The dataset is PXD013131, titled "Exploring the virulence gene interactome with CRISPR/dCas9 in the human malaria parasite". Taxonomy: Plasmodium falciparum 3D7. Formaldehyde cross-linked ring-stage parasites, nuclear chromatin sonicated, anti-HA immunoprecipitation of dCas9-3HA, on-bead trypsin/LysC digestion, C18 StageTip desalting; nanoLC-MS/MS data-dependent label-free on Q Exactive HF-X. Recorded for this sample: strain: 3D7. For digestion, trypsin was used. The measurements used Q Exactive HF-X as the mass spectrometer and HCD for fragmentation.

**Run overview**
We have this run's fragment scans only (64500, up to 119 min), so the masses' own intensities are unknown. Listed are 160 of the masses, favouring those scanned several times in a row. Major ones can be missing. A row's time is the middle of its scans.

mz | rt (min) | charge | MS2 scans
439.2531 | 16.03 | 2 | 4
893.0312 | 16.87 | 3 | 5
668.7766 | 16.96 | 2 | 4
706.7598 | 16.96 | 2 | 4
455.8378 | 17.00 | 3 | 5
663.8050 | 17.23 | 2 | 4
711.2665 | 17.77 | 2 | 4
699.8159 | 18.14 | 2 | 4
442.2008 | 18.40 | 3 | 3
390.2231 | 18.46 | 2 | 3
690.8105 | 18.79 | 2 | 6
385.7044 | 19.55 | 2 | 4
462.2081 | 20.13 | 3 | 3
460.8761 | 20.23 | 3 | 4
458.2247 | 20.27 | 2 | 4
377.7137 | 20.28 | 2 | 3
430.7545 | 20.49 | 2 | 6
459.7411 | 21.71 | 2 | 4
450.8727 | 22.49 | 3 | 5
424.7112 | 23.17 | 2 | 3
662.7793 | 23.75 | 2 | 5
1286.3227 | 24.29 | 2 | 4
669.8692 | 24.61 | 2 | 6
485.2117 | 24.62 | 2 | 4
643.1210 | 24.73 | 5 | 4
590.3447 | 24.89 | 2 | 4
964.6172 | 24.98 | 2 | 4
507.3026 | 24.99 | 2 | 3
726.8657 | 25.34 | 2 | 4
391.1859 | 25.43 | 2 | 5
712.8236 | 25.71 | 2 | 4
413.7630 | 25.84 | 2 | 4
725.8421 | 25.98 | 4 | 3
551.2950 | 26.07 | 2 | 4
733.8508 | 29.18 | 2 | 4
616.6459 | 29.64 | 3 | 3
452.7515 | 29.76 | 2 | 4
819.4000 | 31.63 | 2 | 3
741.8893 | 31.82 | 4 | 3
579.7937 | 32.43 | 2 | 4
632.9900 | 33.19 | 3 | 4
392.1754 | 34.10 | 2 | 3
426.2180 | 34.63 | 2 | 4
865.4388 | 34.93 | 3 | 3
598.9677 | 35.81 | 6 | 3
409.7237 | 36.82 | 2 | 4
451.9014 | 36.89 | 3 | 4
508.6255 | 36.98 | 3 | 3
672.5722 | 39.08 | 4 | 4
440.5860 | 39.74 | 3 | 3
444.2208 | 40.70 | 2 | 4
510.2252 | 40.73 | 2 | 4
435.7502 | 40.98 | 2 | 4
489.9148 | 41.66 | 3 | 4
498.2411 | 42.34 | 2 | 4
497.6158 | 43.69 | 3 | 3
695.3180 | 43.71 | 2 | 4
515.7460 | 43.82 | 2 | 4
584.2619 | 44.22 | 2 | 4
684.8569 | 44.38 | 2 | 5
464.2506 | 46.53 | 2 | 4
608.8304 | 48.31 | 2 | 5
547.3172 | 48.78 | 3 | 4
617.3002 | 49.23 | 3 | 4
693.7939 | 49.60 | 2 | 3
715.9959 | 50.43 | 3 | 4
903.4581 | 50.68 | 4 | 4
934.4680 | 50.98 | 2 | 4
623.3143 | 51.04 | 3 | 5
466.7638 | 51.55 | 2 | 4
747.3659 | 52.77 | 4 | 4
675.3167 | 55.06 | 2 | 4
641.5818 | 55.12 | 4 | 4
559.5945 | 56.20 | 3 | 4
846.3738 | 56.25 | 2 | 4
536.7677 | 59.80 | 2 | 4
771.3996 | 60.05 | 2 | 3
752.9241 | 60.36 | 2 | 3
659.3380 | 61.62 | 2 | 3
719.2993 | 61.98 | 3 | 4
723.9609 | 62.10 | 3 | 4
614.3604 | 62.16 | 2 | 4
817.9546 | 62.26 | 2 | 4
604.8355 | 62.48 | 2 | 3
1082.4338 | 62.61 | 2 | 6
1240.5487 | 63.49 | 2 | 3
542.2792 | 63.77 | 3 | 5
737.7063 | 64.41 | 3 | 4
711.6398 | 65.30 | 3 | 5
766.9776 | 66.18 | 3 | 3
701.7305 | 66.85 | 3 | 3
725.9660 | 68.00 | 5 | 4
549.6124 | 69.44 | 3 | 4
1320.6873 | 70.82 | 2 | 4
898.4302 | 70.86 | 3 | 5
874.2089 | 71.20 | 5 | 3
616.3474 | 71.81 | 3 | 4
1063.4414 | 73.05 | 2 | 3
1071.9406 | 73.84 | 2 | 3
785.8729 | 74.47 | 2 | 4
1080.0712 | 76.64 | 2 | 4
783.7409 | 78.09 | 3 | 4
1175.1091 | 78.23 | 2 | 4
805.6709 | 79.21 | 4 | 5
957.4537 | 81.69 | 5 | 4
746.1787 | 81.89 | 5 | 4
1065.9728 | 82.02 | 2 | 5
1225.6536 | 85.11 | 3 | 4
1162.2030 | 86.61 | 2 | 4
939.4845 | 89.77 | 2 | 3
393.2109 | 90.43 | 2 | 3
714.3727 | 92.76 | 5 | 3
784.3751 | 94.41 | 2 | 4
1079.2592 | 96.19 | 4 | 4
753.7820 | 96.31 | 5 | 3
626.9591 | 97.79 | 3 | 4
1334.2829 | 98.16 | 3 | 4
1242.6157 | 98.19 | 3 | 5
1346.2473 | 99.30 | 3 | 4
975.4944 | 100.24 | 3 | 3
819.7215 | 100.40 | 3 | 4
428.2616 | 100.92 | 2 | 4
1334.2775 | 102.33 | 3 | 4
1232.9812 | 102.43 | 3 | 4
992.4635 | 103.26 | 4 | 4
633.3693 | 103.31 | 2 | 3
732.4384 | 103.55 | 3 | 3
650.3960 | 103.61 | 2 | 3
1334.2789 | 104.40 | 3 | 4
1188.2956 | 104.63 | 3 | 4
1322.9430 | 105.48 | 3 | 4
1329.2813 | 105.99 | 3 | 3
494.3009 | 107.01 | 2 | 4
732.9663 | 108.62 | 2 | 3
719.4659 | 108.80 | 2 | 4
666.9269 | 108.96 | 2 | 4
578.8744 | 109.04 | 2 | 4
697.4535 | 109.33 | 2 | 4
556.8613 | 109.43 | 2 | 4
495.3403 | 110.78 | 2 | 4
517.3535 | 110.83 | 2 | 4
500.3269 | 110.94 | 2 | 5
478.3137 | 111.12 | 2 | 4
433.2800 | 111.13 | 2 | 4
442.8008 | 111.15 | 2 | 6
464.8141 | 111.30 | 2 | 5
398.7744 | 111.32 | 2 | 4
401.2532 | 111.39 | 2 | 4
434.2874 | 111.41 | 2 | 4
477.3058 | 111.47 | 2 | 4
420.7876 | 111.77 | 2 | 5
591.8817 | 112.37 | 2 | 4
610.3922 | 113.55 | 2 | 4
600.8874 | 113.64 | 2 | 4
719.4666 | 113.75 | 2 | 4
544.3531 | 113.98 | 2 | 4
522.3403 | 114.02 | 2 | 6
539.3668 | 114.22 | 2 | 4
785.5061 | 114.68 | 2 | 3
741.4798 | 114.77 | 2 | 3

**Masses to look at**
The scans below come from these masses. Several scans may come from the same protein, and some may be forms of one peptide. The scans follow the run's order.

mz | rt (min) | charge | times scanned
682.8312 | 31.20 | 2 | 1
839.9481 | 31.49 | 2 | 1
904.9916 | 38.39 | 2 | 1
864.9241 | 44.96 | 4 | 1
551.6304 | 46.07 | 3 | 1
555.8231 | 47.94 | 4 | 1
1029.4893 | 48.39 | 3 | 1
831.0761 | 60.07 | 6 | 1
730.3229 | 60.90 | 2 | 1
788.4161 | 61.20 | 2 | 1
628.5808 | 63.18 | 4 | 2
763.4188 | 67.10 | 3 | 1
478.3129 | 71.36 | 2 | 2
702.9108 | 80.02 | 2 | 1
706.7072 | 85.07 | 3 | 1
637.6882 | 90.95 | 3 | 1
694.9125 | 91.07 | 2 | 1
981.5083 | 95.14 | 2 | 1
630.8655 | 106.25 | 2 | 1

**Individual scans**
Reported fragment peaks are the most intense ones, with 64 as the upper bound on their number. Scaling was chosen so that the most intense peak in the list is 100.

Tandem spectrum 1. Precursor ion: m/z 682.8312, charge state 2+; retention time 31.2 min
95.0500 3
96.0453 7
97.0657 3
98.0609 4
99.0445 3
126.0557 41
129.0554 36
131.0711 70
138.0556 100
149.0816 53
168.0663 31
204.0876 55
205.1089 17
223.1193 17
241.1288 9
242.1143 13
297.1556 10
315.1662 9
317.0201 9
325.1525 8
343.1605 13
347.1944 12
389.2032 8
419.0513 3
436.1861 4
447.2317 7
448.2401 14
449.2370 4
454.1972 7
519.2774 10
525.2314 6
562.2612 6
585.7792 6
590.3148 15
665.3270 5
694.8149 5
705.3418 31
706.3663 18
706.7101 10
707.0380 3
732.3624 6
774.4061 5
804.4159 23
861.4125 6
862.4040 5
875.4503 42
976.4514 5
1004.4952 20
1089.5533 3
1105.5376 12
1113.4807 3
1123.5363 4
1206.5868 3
Ion assignments: -
First choice: no peptide assigned

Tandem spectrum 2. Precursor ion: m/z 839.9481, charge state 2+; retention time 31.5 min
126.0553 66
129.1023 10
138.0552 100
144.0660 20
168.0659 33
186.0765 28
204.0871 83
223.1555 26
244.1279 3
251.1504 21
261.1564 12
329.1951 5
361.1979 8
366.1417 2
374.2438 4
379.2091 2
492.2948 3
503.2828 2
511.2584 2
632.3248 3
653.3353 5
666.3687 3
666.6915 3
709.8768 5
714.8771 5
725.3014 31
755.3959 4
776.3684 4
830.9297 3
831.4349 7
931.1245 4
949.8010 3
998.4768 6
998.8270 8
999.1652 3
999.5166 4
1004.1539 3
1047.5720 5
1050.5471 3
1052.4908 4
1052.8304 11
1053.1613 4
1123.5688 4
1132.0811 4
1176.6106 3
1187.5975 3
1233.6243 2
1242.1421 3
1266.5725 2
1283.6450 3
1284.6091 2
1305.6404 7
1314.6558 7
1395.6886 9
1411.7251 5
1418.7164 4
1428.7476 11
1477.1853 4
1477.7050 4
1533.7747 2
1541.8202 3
Ion assignments: {"y_2 +NK": 261.1564, "y_3 +L": 374.2438, "y_4 +E": 503.2828, "y_5 +E": 632.3248, "y_10": 1187.5975, "y_12 +QL": 1428.7476, "y_12(2+)": 714.8771, "y_13 +I": 1541.8202, "b_2 +HI": 251.1504, "b_3 +Q": 379.2091, "b_4 +L": 492.2948, "b_9": 1047.5720, "b_10 +E": 1176.6106, "b_11 +E": 1305.6404, "b_11(2+)": 653.3353, "b_12(2+) +L": 709.8768, "y_1-H2O": 129.1023, "y_2-NH3": 244.1279, "y_11-NH3": 1283.6450, "y_12-NH3": 1411.7251, "b_3-H2O": 361.1979, "a_2": 223.1555, "parent-NH3(2+)": 831.4349}
First choice: HIQLAVRNDEELNK
Reliability: confident, 99%
Lower-ranked matches: n/a
Source protein: Histone H2A (P40282)

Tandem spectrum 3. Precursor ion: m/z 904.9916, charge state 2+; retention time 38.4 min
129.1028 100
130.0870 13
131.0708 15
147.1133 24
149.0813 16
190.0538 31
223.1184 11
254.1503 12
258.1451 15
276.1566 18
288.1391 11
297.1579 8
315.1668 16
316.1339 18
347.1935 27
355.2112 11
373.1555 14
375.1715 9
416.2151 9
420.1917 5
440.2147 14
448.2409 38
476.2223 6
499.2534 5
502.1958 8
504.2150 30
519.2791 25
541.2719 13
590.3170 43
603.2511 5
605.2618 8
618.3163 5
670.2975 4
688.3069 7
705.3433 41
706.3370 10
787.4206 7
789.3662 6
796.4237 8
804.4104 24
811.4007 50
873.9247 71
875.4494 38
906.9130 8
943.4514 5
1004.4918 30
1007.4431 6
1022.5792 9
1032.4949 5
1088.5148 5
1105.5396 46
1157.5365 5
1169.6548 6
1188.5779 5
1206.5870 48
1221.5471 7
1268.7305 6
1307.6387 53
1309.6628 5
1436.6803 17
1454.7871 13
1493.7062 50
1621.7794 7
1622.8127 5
Ion assignments: {"y_1 +K": 147.1133, "y_3 +HA": 355.2112, "y_5 +GE": 541.2719, "y_7 +FV": 787.4206, "b_9": 1022.5792, "b_10 +F": 1169.6548, "b_11 +V": 1268.7305, "b_13 +GE": 1454.7871, "b_14(2+) +H": 796.4237, "y_1-H2O": 129.1028, "y_1-NH3": 130.0870}
First choice: RLSNQPNLVFVGEHAK
Reliability: fairly confident, 90%
Lower-ranked matches: n/a
Source protein: GTP-binding nuclear protein Ran (P38545)

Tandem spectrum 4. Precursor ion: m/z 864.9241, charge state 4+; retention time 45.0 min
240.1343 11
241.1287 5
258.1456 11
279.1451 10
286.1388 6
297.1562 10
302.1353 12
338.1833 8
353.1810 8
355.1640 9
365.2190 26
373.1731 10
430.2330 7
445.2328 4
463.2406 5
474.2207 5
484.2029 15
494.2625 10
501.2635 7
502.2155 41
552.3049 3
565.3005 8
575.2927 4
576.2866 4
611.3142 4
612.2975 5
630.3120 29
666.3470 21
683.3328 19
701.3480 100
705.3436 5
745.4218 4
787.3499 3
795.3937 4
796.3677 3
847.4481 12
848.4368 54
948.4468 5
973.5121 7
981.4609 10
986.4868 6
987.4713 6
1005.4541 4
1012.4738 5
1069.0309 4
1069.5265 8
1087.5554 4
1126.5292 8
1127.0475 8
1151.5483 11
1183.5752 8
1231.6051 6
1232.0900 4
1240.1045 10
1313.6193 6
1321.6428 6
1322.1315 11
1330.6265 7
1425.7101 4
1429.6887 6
Ion assignments: {"y_6": 745.4218, "y_7(2+) +N": 430.2330, "y_8 +N": 973.5121, "y_9 +N": 1087.5554, "y_11 +NE": 1330.6265, "y_12 +V": 1429.6887, "y_16(2+)": 948.4468, "y_17(2+) +Q": 1012.4738, "y_18(2+) +I": 1069.0309, "y_19(2+) +D": 1126.5292, "y_21(2+) +NL": 1240.1045, "y_22(2+) +Y": 1321.6428, "y_2-H2O": 258.1456, "y_9-H2O": 1069.5265, "y_11-NH3": 1313.6193, "y_21-NH3(2+)": 1231.6051}
First choice: LIGTNTTNYNLDIQNHNTVNENNNNNKIEK
Reliability: fairly confident, 90%
Lower-ranked matches: n/a
Source protein: H/ACA ribonucleoprotein complex subunit 4, putative (PF3D7_1417500, Q8ILS0)

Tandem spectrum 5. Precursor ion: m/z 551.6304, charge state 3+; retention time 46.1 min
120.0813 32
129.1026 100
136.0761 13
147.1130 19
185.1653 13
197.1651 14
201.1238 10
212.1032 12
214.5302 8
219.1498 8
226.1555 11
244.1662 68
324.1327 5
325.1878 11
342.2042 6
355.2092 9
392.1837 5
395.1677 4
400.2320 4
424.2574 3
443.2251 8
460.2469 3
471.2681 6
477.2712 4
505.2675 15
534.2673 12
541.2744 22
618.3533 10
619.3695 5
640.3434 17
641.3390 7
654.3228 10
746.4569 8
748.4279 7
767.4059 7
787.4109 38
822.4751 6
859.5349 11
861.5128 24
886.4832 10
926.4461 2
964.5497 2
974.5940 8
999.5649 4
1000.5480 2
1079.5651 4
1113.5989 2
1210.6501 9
Against scan 3, this peptide measures about 156.10 Da lighter. Recurring here: that scan's y_1, y_3, y_5 and y_7.
Ion assignments: {"y_1 +K": 147.1130, "y_3 +HA": 355.2092, "y_5 +GE": 541.2744, "y_6 +V": 640.3434, "y_7 +F": 787.4109, "y_8 +V": 886.4832, "y_9 +L": 999.5649, "y_10 +N": 1113.5989, "y_11 +P": 1210.6501, "b_2 +LS": 201.1238, "b_4 +NQ": 443.2251, "b_6 +PN": 654.3228, "b_7 +L": 767.4059, "y_1-H2O": 129.1026, "internal-GEH": 324.1327, "internal-PNL": 325.1878, "internal-GEHA": 395.1677, "internal-PNLV": 424.2574, "immonium F": 120.0813}
First choice: LSNQPNLVFVGEHAK
Reliability: confident, 99%
Lower-ranked matches: n/a
Source protein: GTP-binding nuclear protein Ran (P38545)
Looks chimeric with: KIIEVYIPK, charge 2, m/z 551.85; its peaks: y_2 244.1662, y_6 748.4279, b_7 859.5349, y_7 861.5128, y_8 974.5940

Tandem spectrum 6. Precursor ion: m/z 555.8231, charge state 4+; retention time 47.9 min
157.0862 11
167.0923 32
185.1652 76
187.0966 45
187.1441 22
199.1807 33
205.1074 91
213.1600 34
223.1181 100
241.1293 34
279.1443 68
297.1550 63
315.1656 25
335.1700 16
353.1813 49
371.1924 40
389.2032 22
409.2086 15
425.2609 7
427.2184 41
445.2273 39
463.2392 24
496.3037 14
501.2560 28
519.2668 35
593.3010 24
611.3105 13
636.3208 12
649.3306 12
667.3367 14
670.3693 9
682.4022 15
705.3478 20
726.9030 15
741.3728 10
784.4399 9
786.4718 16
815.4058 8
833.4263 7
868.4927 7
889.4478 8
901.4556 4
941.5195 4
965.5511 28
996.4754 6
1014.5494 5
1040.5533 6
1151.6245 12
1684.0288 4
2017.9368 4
Ion assignments: {"y_3 +LHR": 425.2609, "y_4 +A": 496.3037, "y_6 +SV": 682.4022, "y_8 +SV": 868.4927, "y_9 +P": 965.5511, "b_9": 1014.5494, "a_2": 199.1807}
First choice: ILSTLNKEDLKPSVSVALHR
Reliability: fairly confident, 90%
Lower-ranked matches: n/a
Source protein: 26S protease regulatory subunit 6B, putative (PF3D7_0413600, Q8I1V1)

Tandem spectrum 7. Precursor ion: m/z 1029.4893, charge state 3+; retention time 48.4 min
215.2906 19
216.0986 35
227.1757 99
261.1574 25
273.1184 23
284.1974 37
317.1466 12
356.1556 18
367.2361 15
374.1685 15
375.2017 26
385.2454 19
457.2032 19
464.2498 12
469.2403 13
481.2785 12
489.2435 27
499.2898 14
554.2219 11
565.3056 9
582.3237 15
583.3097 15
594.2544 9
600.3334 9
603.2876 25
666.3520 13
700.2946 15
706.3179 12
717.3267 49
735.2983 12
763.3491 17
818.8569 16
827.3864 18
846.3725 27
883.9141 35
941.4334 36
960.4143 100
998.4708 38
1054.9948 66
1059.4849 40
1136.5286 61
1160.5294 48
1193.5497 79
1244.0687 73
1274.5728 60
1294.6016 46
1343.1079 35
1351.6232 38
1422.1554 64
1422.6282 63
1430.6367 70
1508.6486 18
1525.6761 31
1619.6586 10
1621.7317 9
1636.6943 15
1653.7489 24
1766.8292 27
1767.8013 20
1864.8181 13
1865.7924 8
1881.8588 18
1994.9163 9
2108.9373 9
Relative to scan 4, this peptide measures about 370.22 Da lighter. Moved by the same mass: scan 4's y_6 to 375.2017 (y_3 here), y_8 to 603.2876 (y_5 here), y_9 to 717.3267 (y_6 here), y_11 to 960.4143 (y_8 here), y_12 to 1059.4849 (y_9 here).
Ion assignments: {"y_2 +NK": 261.1574, "y_3 +N": 375.2017, "y_4 +N": 489.2435, "y_5 +N": 603.2876, "y_6 +N": 717.3267, "y_7 +E": 846.3725, "y_8 +N": 960.4143, "y_9 +V": 1059.4849, "y_10 +T": 1160.5294, "y_11 +N": 1274.5728, "y_12(2+) +H": 706.3179, "y_13 +N": 1525.6761, "y_13(2+)": 763.3491, "y_14 +Q": 1653.7489, "y_14(2+)": 827.3864, "y_15 +I": 1766.8292, "y_15(2+)": 883.9141, "y_16 +D": 1881.8588, "y_16(2+)": 941.4334, "y_17 +L": 1994.9163, "y_18 +N": 2108.9373, "y_18(2+)": 1054.9948, "y_19(2+) +Y": 1136.5286, "y_20(2+) +N": 1193.5497, "y_21(2+) +T": 1244.0687, "y_22(2+) +T": 1294.6016, "y_23(2+) +N": 1351.6232, "y_25(2+) +GT": 1430.6367, "b_2 +LI": 227.1757, "b_3 +G": 284.1974, "b_4 +T": 385.2454, "b_5 +N": 499.2898, "b_6 +T": 600.3334, "y_6-NH3": 700.2946, "y_13-NH3": 1508.6486, "y_14-NH3": 1636.6943, "y_14-NH3(2+)": 818.8569, "y_16-NH3": 1864.8181, "y_23-NH3(2+)": 1343.1079, "y_25-NH3(2+)": 1422.1554, "b_4-H2O": 367.2361, "b_5-H2O": 481.2785, "b_6-H2O": 582.3237, "b_6-NH3": 583.3097, "internal-TN": 216.0986, "internal-GTN": 273.1184, "internal-TNT": 317.1466, "internal-GTNT": 374.1685, "internal-VNEN": 457.2032}
First choice: LIGTNTTNYNLDIQNHNTVNENNNNNK
Reliability: confident, 99%
Lower-ranked matches: n/a
Source protein: H/ACA ribonucleoprotein complex subunit 4, putative (PF3D7_1417500, Q8ILS0)

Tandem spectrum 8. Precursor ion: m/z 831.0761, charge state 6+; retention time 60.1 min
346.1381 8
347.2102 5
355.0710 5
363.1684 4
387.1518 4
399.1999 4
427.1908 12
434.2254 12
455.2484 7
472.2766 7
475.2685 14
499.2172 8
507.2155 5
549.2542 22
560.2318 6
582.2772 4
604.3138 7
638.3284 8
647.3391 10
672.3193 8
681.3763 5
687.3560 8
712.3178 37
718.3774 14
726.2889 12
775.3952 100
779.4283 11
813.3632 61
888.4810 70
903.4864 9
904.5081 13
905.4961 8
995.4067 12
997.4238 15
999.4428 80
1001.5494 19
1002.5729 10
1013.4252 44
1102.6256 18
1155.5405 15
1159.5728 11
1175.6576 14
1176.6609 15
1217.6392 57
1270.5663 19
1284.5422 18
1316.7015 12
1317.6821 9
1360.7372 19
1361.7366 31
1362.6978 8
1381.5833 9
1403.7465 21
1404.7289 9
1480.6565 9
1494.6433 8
Ion assignments: -
First choice: no peptide assigned

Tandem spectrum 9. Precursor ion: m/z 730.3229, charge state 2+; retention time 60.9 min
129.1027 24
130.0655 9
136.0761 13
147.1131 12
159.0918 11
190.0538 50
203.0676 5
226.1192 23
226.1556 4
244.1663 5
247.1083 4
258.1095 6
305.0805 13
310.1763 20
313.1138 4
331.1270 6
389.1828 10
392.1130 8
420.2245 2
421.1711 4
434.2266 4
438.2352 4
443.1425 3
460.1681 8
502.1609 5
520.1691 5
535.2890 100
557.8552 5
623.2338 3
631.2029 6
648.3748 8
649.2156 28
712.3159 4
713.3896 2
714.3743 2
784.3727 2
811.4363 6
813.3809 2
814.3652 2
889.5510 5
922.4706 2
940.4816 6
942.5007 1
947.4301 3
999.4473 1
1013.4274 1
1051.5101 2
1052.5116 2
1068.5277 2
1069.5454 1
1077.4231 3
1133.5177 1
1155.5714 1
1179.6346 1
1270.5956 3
Ion assignments: {"y_1 +K": 147.1131, "y_2 +Y": 310.1763, "y_3 +Q": 438.2352, "y_4 +P": 535.2890, "y_5 +I": 648.3748, "y_6 +Y": 811.4363, "y_7 +E": 940.4816, "y_9 +SQ": 1155.5714, "y_10 +D": 1270.5956, "b_1 +[Acetyl]-M[Oxidation]": 190.0538, "b_2 +D": 305.0805, "b_3 +S": 392.1130, "b_4 +Q": 520.1691, "b_5 +E": 649.2156, "y_1-H2O": 129.1027, "y_3-H2O": 420.2245, "y_7-H2O": 922.4706, "y_8-NH3": 1051.5101, "b_4-H2O": 502.1609, "b_5-H2O": 631.2029, "internal-DS": 203.0676, "internal-PQ": 226.1192, "internal-QE": 258.1095, "internal-DSQ-H2O": 313.1138, "internal-DSQ": 331.1270, "internal-PQY": 389.1828, "internal-QEY": 421.1711, "internal-DSQE": 460.1681, "immonium Y": 136.0761, "y_8-NH3 isotope": 1052.5116}
First choice: [Acetyl]-M[Oxidation]DSQEYIPQYK
Reliability: confident, 99%
Lower-ranked matches: n/a
Source protein: GTP-binding nuclear protein Ran (P38545)

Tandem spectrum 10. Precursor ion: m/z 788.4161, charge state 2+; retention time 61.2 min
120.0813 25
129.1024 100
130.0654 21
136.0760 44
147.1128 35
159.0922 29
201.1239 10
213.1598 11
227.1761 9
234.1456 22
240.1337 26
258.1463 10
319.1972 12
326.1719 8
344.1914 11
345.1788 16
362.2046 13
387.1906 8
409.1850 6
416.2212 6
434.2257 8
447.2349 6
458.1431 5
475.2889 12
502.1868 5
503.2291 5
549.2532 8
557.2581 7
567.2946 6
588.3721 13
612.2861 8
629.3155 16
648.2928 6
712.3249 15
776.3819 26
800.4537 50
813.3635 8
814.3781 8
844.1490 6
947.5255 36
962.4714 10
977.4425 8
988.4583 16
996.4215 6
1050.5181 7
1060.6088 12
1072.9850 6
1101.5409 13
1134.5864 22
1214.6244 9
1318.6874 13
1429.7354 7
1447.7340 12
Ion assignments: {"y_1 +K": 147.1128, "y_2 +S": 234.1456, "y_3 +Q": 362.2046, "y_4 +I": 475.2889, "y_5 +L": 588.3721, "y_7 +PD": 800.4537, "y_8 +F": 947.5255, "y_9 +L": 1060.6088, "y_11 +EE": 1318.6874, "y_12 +E": 1447.7340, "b_2 +KE": 258.1463, "b_3 +E": 387.1906, "b_5 +EL": 629.3155, "b_6 +F": 776.3819, "b_8 +PD": 988.4583, "b_9 +L": 1101.5409, "b_10 +I": 1214.6244, "b_12 +QS": 1429.7354, "y_1-H2O": 129.1024, "y_3-H2O": 344.1914, "y_3-NH3": 345.1788, "b_2-H2O": 240.1337, "b_5-NH3": 612.2861, "internal-LI": 227.1761, "internal-PDL": 326.1719, "immonium F": 120.0813}
First choice: KEEELFPDLIQSK
Reliability: confident, 99%
Lower-ranked matches: n/a
Source protein: Uncharacterized protein (PF3D7_0921900, Q8I2T4)

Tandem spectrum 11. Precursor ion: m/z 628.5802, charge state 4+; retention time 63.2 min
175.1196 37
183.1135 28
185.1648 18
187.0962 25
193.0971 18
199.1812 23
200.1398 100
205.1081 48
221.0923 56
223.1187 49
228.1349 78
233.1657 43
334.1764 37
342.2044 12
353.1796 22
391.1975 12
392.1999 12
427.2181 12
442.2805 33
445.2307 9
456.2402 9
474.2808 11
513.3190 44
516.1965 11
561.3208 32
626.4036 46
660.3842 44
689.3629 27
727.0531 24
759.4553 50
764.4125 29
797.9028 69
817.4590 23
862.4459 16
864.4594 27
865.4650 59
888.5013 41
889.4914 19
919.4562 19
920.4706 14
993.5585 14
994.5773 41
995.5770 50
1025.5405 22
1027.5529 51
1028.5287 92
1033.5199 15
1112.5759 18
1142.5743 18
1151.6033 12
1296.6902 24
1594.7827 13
Ion assignments: {"y_1 +R": 175.1196, "y_3 +WI": 474.2808, "y_4 +S": 561.3208, "y_5 +V": 660.3842, "y_6 +V": 759.4553, "y_7 +E": 888.5013, "y_8 +H": 1025.5405, "y_9 +S": 1112.5759, "y_11 +PS": 1296.6902, "y_14 +PSN": 1594.7827, "y_14(2+)": 797.9028, "y_16(2+) +DK": 919.4562, "y_20(3+)": 764.4125, "b_2 +YG": 221.0923, "b_3 +I": 334.1764, "a_2": 193.0971}
First choice: YGIINLDKPSNPSSHEVVSWIR
Reliability: confident, 99%
Lower-ranked matches: n/a
Source protein: H/ACA ribonucleoprotein complex subunit 4, putative (PF3D7_1417500, Q8ILS0)

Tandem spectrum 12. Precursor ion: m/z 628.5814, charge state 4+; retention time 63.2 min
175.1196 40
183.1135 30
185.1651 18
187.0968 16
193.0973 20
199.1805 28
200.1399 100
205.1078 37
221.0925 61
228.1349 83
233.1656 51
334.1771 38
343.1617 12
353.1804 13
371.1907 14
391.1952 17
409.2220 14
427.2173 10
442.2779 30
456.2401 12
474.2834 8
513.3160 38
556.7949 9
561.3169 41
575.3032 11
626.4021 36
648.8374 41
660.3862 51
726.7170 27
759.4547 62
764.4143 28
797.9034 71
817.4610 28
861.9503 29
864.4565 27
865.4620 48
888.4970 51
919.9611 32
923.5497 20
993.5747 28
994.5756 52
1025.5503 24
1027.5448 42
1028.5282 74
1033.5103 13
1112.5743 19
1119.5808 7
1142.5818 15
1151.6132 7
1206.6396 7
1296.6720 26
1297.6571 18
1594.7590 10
Same precursor as scan 11 and at about the same time. The peaks in common include scan 11's y_4, y_5, y_6, y_7, y_8, y_11, y_14(2+) and y_20(3+).
Ion assignments: {"y_1 +R": 175.1196, "y_3 +WI": 474.2834, "y_4 +S": 561.3169, "y_5 +V": 660.3862, "y_6 +V": 759.4547, "y_7 +E": 888.4970, "y_8 +H": 1025.5503, "y_9(2+) +S": 556.7949, "y_11 +PS": 1296.6720, "y_11(2+)": 648.8374, "y_14(2+) +PSN": 797.9034, "y_15(2+) +K": 861.9503, "y_19(3+)": 726.7170, "y_20(3+) +I": 764.4143, "b_2 +YG": 221.0925, "b_3 +I": 334.1771, "a_2": 193.0973, "internal-NLD": 343.1617}
First choice: YGIINLDKPSNPSSHEVVSWIR
Reliability: confident, 99%
Lower-ranked matches: n/a
Source protein: H/ACA ribonucleoprotein complex subunit 4, putative (PF3D7_1417500, Q8ILS0)

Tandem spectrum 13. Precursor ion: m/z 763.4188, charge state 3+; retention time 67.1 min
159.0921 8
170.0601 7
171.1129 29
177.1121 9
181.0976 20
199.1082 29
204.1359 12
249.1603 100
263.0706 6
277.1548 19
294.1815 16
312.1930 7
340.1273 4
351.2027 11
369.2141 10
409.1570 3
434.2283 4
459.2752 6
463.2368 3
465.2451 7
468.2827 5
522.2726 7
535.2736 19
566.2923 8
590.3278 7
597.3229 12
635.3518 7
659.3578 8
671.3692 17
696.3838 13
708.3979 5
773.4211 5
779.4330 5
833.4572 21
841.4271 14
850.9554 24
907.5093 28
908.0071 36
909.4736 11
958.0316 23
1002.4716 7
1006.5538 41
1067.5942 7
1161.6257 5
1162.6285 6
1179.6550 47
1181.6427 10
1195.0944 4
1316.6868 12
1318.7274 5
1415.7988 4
Ion assignments: {"y_2 +GK": 204.1359, "y_3 +F": 351.2027, "y_4 +N": 465.2451, "y_5 +T": 566.2923, "y_7 +FQ": 841.4271, "y_10 +PLK": 1179.6550, "y_10(2+)": 590.3278, "y_11 +H": 1316.6868, "y_12 +V": 1415.7988, "y_12(2+)": 708.3979, "y_15(2+) +GVE": 850.9554, "y_16(2+) +L": 907.5093, "y_17(2+) +T": 958.0316, "y_18(2+) +P": 1006.5538, "y_18(3+)": 671.3692, "b_2 +YI": 277.1548, "y_10-H2O": 1161.6257, "y_10-NH3": 1162.6285, "a_2": 249.1603, "internal-LG": 171.1129, "internal-PT-H2O": 181.0976, "internal-PT": 199.1082, "internal-IPT-H2O": 294.1815, "internal-IPT": 312.1930, "internal-PTLG": 369.2141, "internal-PTLGV": 468.2827, "internal-PTLGVE": 597.3229, "y_16(2+) isotope": 908.0071}
First choice: YIPTLGVEVHPLKFQTNFGK
Reliability: confident, 99%
Lower-ranked matches: n/a
Source protein: GTP-binding nuclear protein Ran (P38545)

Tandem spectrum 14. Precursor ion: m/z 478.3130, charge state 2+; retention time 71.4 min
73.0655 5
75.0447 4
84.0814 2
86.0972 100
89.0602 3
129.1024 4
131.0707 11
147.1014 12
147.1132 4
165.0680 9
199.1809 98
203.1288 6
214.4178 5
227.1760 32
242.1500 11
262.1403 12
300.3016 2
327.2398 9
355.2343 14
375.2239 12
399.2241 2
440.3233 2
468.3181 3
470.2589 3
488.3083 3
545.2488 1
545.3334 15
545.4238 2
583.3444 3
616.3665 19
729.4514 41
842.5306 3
Ion assignments: {"y_1 +K": 147.1132, "y_2 +D": 262.1403, "y_3 +L": 375.2239, "y_4 +L": 488.3083, "y_5 +G": 545.3334, "y_6 +A": 616.3665, "y_7 +L": 729.4514, "y_8 +I": 842.5306, "b_2 +LI": 227.1760, "b_5 +LAG": 468.3181, "y_1-H2O": 129.1024, "a_2": 199.1809, "a_5": 440.3233, "internal-LAG": 242.1500, "internal-ILAG": 355.2343, "internal-GLLD": 399.2241, "immonium K-NH3": 84.0814, "immonium L/I": 86.0972}
First choice: LILAGLLDK
Reliability: confident, 99%
Lower-ranked matches: n/a
Source protein: H/ACA ribonucleoprotein complex subunit 4, putative (PF3D7_1417500, Q8ILS0)

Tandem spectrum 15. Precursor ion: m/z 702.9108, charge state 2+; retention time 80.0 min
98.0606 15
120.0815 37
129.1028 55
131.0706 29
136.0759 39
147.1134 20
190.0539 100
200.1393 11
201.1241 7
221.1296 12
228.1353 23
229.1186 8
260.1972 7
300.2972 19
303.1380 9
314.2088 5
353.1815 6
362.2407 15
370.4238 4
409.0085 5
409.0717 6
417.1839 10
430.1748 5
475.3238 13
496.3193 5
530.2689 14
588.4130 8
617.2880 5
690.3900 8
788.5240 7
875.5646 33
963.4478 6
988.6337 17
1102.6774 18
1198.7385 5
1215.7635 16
Ion assignments: {"y_1 +K": 147.1134, "y_3 +SK": 362.2407, "y_4 +I": 475.3238, "y_5 +L": 588.4130, "y_7 +SL": 788.5240, "y_8 +S": 875.5646, "y_9 +L": 988.6337, "y_10 +N": 1102.6774, "y_11 +L": 1215.7635, "b_1 +[Acetyl]-M[Oxidation]": 190.0539, "b_2 +L": 303.1380, "b_3 +N": 417.1839, "b_4 +L": 530.2689, "b_5 +S": 617.2880, "y_1-H2O": 129.1028, "y_11-NH3": 1198.7385, "b_3-CH4SO": 353.1815, "internal-LN-CO": 200.1393, "internal-LS": 201.1241, "internal-LN": 228.1353, "internal-SLL": 314.2088}
First choice: [Acetyl]-M[Oxidation]LNLSSLLISKK
Reliability: confident, 99%
Lower-ranked matches: n/a
Source protein: Uncharacterized protein (PF3D7_0921900, Q8I2T4)

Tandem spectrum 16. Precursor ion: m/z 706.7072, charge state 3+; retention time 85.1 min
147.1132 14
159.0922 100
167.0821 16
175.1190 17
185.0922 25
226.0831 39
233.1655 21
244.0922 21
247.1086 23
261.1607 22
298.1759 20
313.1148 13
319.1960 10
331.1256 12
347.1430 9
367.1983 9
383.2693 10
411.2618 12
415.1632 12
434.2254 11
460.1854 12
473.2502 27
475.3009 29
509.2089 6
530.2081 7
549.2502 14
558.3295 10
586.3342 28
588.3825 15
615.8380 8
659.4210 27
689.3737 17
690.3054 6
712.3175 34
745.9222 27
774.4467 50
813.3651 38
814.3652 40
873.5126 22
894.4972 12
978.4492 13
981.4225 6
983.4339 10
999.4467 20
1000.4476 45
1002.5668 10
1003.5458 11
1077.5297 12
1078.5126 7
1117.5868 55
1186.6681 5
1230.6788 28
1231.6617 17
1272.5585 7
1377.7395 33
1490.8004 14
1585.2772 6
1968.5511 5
Ion assignments: {"y_1 +R": 175.1190, "y_4 +ATK": 475.3009, "y_5 +I": 588.3825, "y_6 +A": 659.4210, "y_7 +D": 774.4467, "y_8 +V": 873.5126, "y_9 +E": 1002.5668, "y_10 +D": 1117.5868, "y_11 +I": 1230.6788, "y_11(2+)": 615.8380, "y_12 +F": 1377.7395, "y_12(2+)": 689.3737, "y_13(2+) +I": 745.9222, "y_16(2+) +PSI": 894.4972, "b_2 +EN": 244.0922, "b_3 +S": 331.1256, "b_2-H2O": 226.0831, "b_3-H2O": 313.1148, "internal-PSI": 298.1759, "internal-PSII": 411.2618, "internal-PSIIF": 558.3295}
First choice: ENSPSIIFIDEVDAIATKR
Reliability: confident, 99%
Lower-ranked matches: n/a
Source protein: 26S protease regulatory subunit 6B, putative (PF3D7_0413600, Q8I1V1)

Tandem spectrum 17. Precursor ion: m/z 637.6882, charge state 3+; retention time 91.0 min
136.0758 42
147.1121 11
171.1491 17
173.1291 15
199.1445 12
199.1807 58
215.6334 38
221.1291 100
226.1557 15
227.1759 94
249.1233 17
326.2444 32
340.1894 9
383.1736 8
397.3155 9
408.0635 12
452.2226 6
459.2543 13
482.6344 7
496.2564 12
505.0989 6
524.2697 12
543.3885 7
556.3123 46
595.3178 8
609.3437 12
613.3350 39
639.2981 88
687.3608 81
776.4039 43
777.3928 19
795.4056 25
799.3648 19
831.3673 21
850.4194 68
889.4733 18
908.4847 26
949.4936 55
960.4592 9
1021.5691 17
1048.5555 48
Ion assignments: {"y_1 +K": 147.1121, "y_5": 459.2543, "y_6 +P": 556.3123, "y_7 +G": 613.3350, "y_9 +IY": 889.4733, "b_8": 795.4056, "b_9 +I": 908.4847, "b_10 +L": 1021.5691, "y_5-H2O(2+)": 221.1291, "y_7-H2O": 595.3178, "b_8-H2O": 777.3928, "internal-PPMG": 383.1736, "internal-PPMGI": 496.2564, "internal-PPMGIL": 609.3437, "immonium Y": 136.0758}
First choice: IGIEPPMGILIYGPPGTGK via the M+1 peak
Reliability: fairly confident, 90%
Lower-ranked matches: n/a
Source protein: 26S protease regulatory subunit 6B, putative (PF3D7_0413600, Q8I1V1)

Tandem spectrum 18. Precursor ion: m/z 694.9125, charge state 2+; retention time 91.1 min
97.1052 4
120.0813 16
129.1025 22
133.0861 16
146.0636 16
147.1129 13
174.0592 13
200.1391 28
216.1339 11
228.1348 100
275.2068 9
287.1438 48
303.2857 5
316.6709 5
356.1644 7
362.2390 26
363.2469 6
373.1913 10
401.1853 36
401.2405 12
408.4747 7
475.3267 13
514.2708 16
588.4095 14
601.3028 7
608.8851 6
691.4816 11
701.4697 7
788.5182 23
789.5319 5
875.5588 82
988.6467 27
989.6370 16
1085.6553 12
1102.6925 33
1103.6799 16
Against scan 15, the neutral mass is about 16.00 Da lighter. Recurring here: scan 15's y_1, y_3, y_4, y_5, y_7, y_8, y_9 and y_10. Moved by the same mass: that scan's b_1 to 174.0592, b_2 to 287.1438, b_3 to 401.1853, b_4 to 514.2708, b_5 to 601.3028.
Ion assignments: {"y_1 +K": 147.1129, "y_2 +K": 275.2068, "y_3 +S": 362.2390, "y_4 +I": 475.3267, "y_5 +L": 588.4095, "y_7 +SL": 788.5182, "y_8 +S": 875.5588, "y_9 +L": 988.6467, "y_10 +N": 1102.6925, "b_1 +[Acetyl]-M": 174.0592, "b_2 +L": 287.1438, "b_3 +N": 401.1853, "b_4 +L": 514.2708, "b_5 +S": 601.3028, "y_1-H2O": 129.1025, "y_10-NH3": 1085.6553, "a_1": 146.0636, "a_3": 373.1913, "internal-LN-CO": 200.1391, "internal-SK": 216.1339, "internal-LN": 228.1348, "internal-LSSL": 401.2405}
First choice: [Acetyl]-MLNLSSLLISKK
Reliability: confident, 99%
Lower-ranked matches: n/a
Source protein: Uncharacterized protein (PF3D7_0921900, Q8I2T4)

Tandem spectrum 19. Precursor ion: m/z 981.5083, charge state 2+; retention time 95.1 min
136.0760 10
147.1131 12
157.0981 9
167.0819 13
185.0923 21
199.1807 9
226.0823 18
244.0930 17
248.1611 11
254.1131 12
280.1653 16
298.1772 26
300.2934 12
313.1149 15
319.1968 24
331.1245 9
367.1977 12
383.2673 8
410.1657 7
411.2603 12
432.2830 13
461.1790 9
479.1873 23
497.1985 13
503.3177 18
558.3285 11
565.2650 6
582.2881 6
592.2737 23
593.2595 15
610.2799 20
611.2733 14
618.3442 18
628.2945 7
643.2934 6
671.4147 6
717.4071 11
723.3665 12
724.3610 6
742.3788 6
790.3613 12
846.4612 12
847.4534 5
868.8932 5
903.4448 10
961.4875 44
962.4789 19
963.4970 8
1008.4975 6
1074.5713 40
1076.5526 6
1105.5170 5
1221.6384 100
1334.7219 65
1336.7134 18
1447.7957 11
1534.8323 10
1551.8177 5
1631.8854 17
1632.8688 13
Compared with scan 16, the neutral mass is about 156.10 Da lighter. The peaks in common include that scan's b_2 and b_3. Moved by the same mass: that scan's y_4 to 319.1968 (y_3 here), y_5 to 432.2830 (y_4 here), y_6 to 503.3177 (y_5 here), y_7 to 618.3442 (y_6 here), y_8 to 717.4071 (y_7 here).
Ion assignments: {"y_1 +K": 147.1131, "y_2 +T": 248.1611, "y_3 +A": 319.1968, "y_4 +I": 432.2830, "y_5 +A": 503.3177, "y_6 +D": 618.3442, "y_7 +V": 717.4071, "y_8 +E": 846.4612, "y_9 +D": 961.4875, "y_10 +I": 1074.5713, "y_11 +F": 1221.6384, "y_12 +I": 1334.7219, "y_13 +I": 1447.7957, "y_14 +S": 1534.8323, "y_15 +P": 1631.8854, "b_2 +EN": 244.0930, "b_3 +S": 331.1245, "b_6 +PSI": 628.2945, "b_2-H2O": 226.0823, "b_3-H2O": 313.1149, "b_4-H2O": 410.1657, "b_5-H2O": 497.1985, "b_6-H2O": 610.2799, "b_6-NH3": 611.2733, "b_7-H2O": 723.3665, "b_7-NH3": 724.3610, "internal-SP-CO": 157.0981, "internal-SP-H2O": 167.0819, "internal-SP": 185.0923, "internal-PSI-H2O": 280.1653, "internal-PSI": 298.1772, "internal-PSII": 411.2603, "internal-PSIIF": 558.3285, "internal-PSIIFI": 671.4147}
First choice: ENSPSIIFIDEVDAIATK
Reliability: confident, 99%
Lower-ranked matches: n/a
Source protein: 26S protease regulatory subunit 6B, putative (PF3D7_0413600, Q8I1V1)

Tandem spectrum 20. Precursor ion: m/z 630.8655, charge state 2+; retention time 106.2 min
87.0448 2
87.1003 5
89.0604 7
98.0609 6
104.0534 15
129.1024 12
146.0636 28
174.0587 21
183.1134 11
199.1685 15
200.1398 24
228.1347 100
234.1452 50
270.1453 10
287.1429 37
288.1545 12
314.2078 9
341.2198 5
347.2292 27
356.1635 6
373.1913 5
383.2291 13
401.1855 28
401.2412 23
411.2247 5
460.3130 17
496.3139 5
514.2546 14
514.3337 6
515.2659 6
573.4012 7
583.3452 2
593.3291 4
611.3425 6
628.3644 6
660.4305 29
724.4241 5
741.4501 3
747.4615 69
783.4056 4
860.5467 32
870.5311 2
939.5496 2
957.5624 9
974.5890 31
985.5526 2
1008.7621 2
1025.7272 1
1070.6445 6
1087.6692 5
Compared with scan 18, the neutral mass is about 128.09 Da lighter. Shared peaks include scan 18's b_1, b_2 and b_3. Shifted by that mass: that scan's y_3 to 234.1452 (y_2 here), y_4 to 347.2292 (y_3 here), y_5 to 460.3130 (y_4 here), y_7 to 660.4305 (y_6 here), y_8 to 747.4615 (y_7 here).
Ion assignments: {"y_2 +SK": 234.1452, "y_3 +I": 347.2292, "y_4 +L": 460.3130, "y_5 +L": 573.4012, "y_6 +S": 660.4305, "y_7 +S": 747.4615, "y_8 +L": 860.5467, "y_9 +N": 974.5890, "y_10 +L": 1087.6692, "b_1 +[Acetyl]-M": 174.0587, "b_2 +L": 287.1429, "b_3 +N": 401.1855, "y_1-H2O": 129.1024, "y_9-NH3": 957.5624, "y_10-NH3": 1070.6445, "b_7-H2O": 783.4056, "a_1": 146.0636, "a_3": 373.1913, "internal-LN-CO": 200.1398, "internal-LN": 228.1347, "internal-LSS-H2O": 270.1453, "internal-LSS": 288.1545, "internal-SLL": 314.2078, "internal-LNL": 341.2198, "internal-LSSL": 401.2412, "immonium M": 104.0534}
First choice: [Acetyl]-MLNLSSLLISK
Reliability: confident, 99%
Lower-ranked matches: n/a
Source protein: Uncharacterized protein (PF3D7_0921900, Q8I2T4)

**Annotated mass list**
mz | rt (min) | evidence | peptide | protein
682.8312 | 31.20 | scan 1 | unassigned | -
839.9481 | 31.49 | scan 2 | HIQLAVRNDEELNK | Histone H2A (P40282)
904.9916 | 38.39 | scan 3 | RLSNQPNLVFVGEHAK | GTP-binding nuclear protein Ran (P38545)
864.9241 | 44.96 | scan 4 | LIGTNTTNYNLDIQNHNTVNENNNNNKIEK | H/ACA ribonucleoprotein complex subunit 4, putative (Q8ILS0)
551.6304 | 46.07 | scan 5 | LSNQPNLVFVGEHAK | GTP-binding nuclear protein Ran (P38545)
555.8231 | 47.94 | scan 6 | ILSTLNKEDLKPSVSVALHR | 26S protease regulatory subunit 6B, putative (Q8I1V1)
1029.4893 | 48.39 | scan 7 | LIGTNTTNYNLDIQNHNTVNENNNNNK | H/ACA ribonucleoprotein complex subunit 4, putative (Q8ILS0)
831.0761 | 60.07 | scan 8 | unassigned | -
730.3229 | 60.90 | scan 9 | [Acetyl]-M[Oxidation]DSQEYIPQYK | GTP-binding nuclear protein Ran (P38545)
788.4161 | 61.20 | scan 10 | KEEELFPDLIQSK | Uncharacterized protein (Q8I2T4)
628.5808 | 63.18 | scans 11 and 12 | YGIINLDKPSNPSSHEVVSWIR | H/ACA ribonucleoprotein complex subunit 4, putative (Q8ILS0)
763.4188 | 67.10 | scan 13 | YIPTLGVEVHPLKFQTNFGK | GTP-binding nuclear protein Ran (P38545)
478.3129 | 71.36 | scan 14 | LILAGLLDK | H/ACA ribonucleoprotein complex subunit 4, putative (Q8ILS0)
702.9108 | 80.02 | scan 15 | [Acetyl]-M[Oxidation]LNLSSLLISKK | Uncharacterized protein (Q8I2T4)
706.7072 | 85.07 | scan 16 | ENSPSIIFIDEVDAIATKR | 26S protease regulatory subunit 6B, putative (Q8I1V1)
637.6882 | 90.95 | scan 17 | IGIEPPMGILIYGPPGTGK via the M+1 peak | 26S protease regulatory subunit 6B, putative (Q8I1V1)
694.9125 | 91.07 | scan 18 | [Acetyl]-MLNLSSLLISKK | Uncharacterized protein (Q8I2T4)
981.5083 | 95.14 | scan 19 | ENSPSIIFIDEVDAIATK | 26S protease regulatory subunit 6B, putative (Q8I1V1)
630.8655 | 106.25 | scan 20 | [Acetyl]-MLNLSSLLISK | Uncharacterized protein (Q8I2T4)

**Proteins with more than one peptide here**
- Scans 3, 5, 9 and 13: 4 peptides of GTP-binding nuclear protein Ran (P38545). These scans cover residues 1-11, 38-57 and 166-181 of its 214 residues.
- Scans 4, 7, 11, 12 and 14: 4 peptides of H/ACA ribonucleoprotein complex subunit 4, putative (PF3D7_1417500, Q8ILS0). These scans cover residues 61-82, 364-372 and 394-423 of its 466 residues.
- Scans 6, 16, 17 and 19: 4 peptides of 26S protease regulatory subunit 6B, putative (PF3D7_0413600, Q8I1V1). These scans cover residues 88-107, 167-185 and 229-247 of its 392 residues.
- Scans 10, 15, 18 and 20: 3 peptides of Uncharacterized protein (PF3D7_0921900, Q8I2T4). These scans cover residues 1-12 and 146-158 of its 248 residues.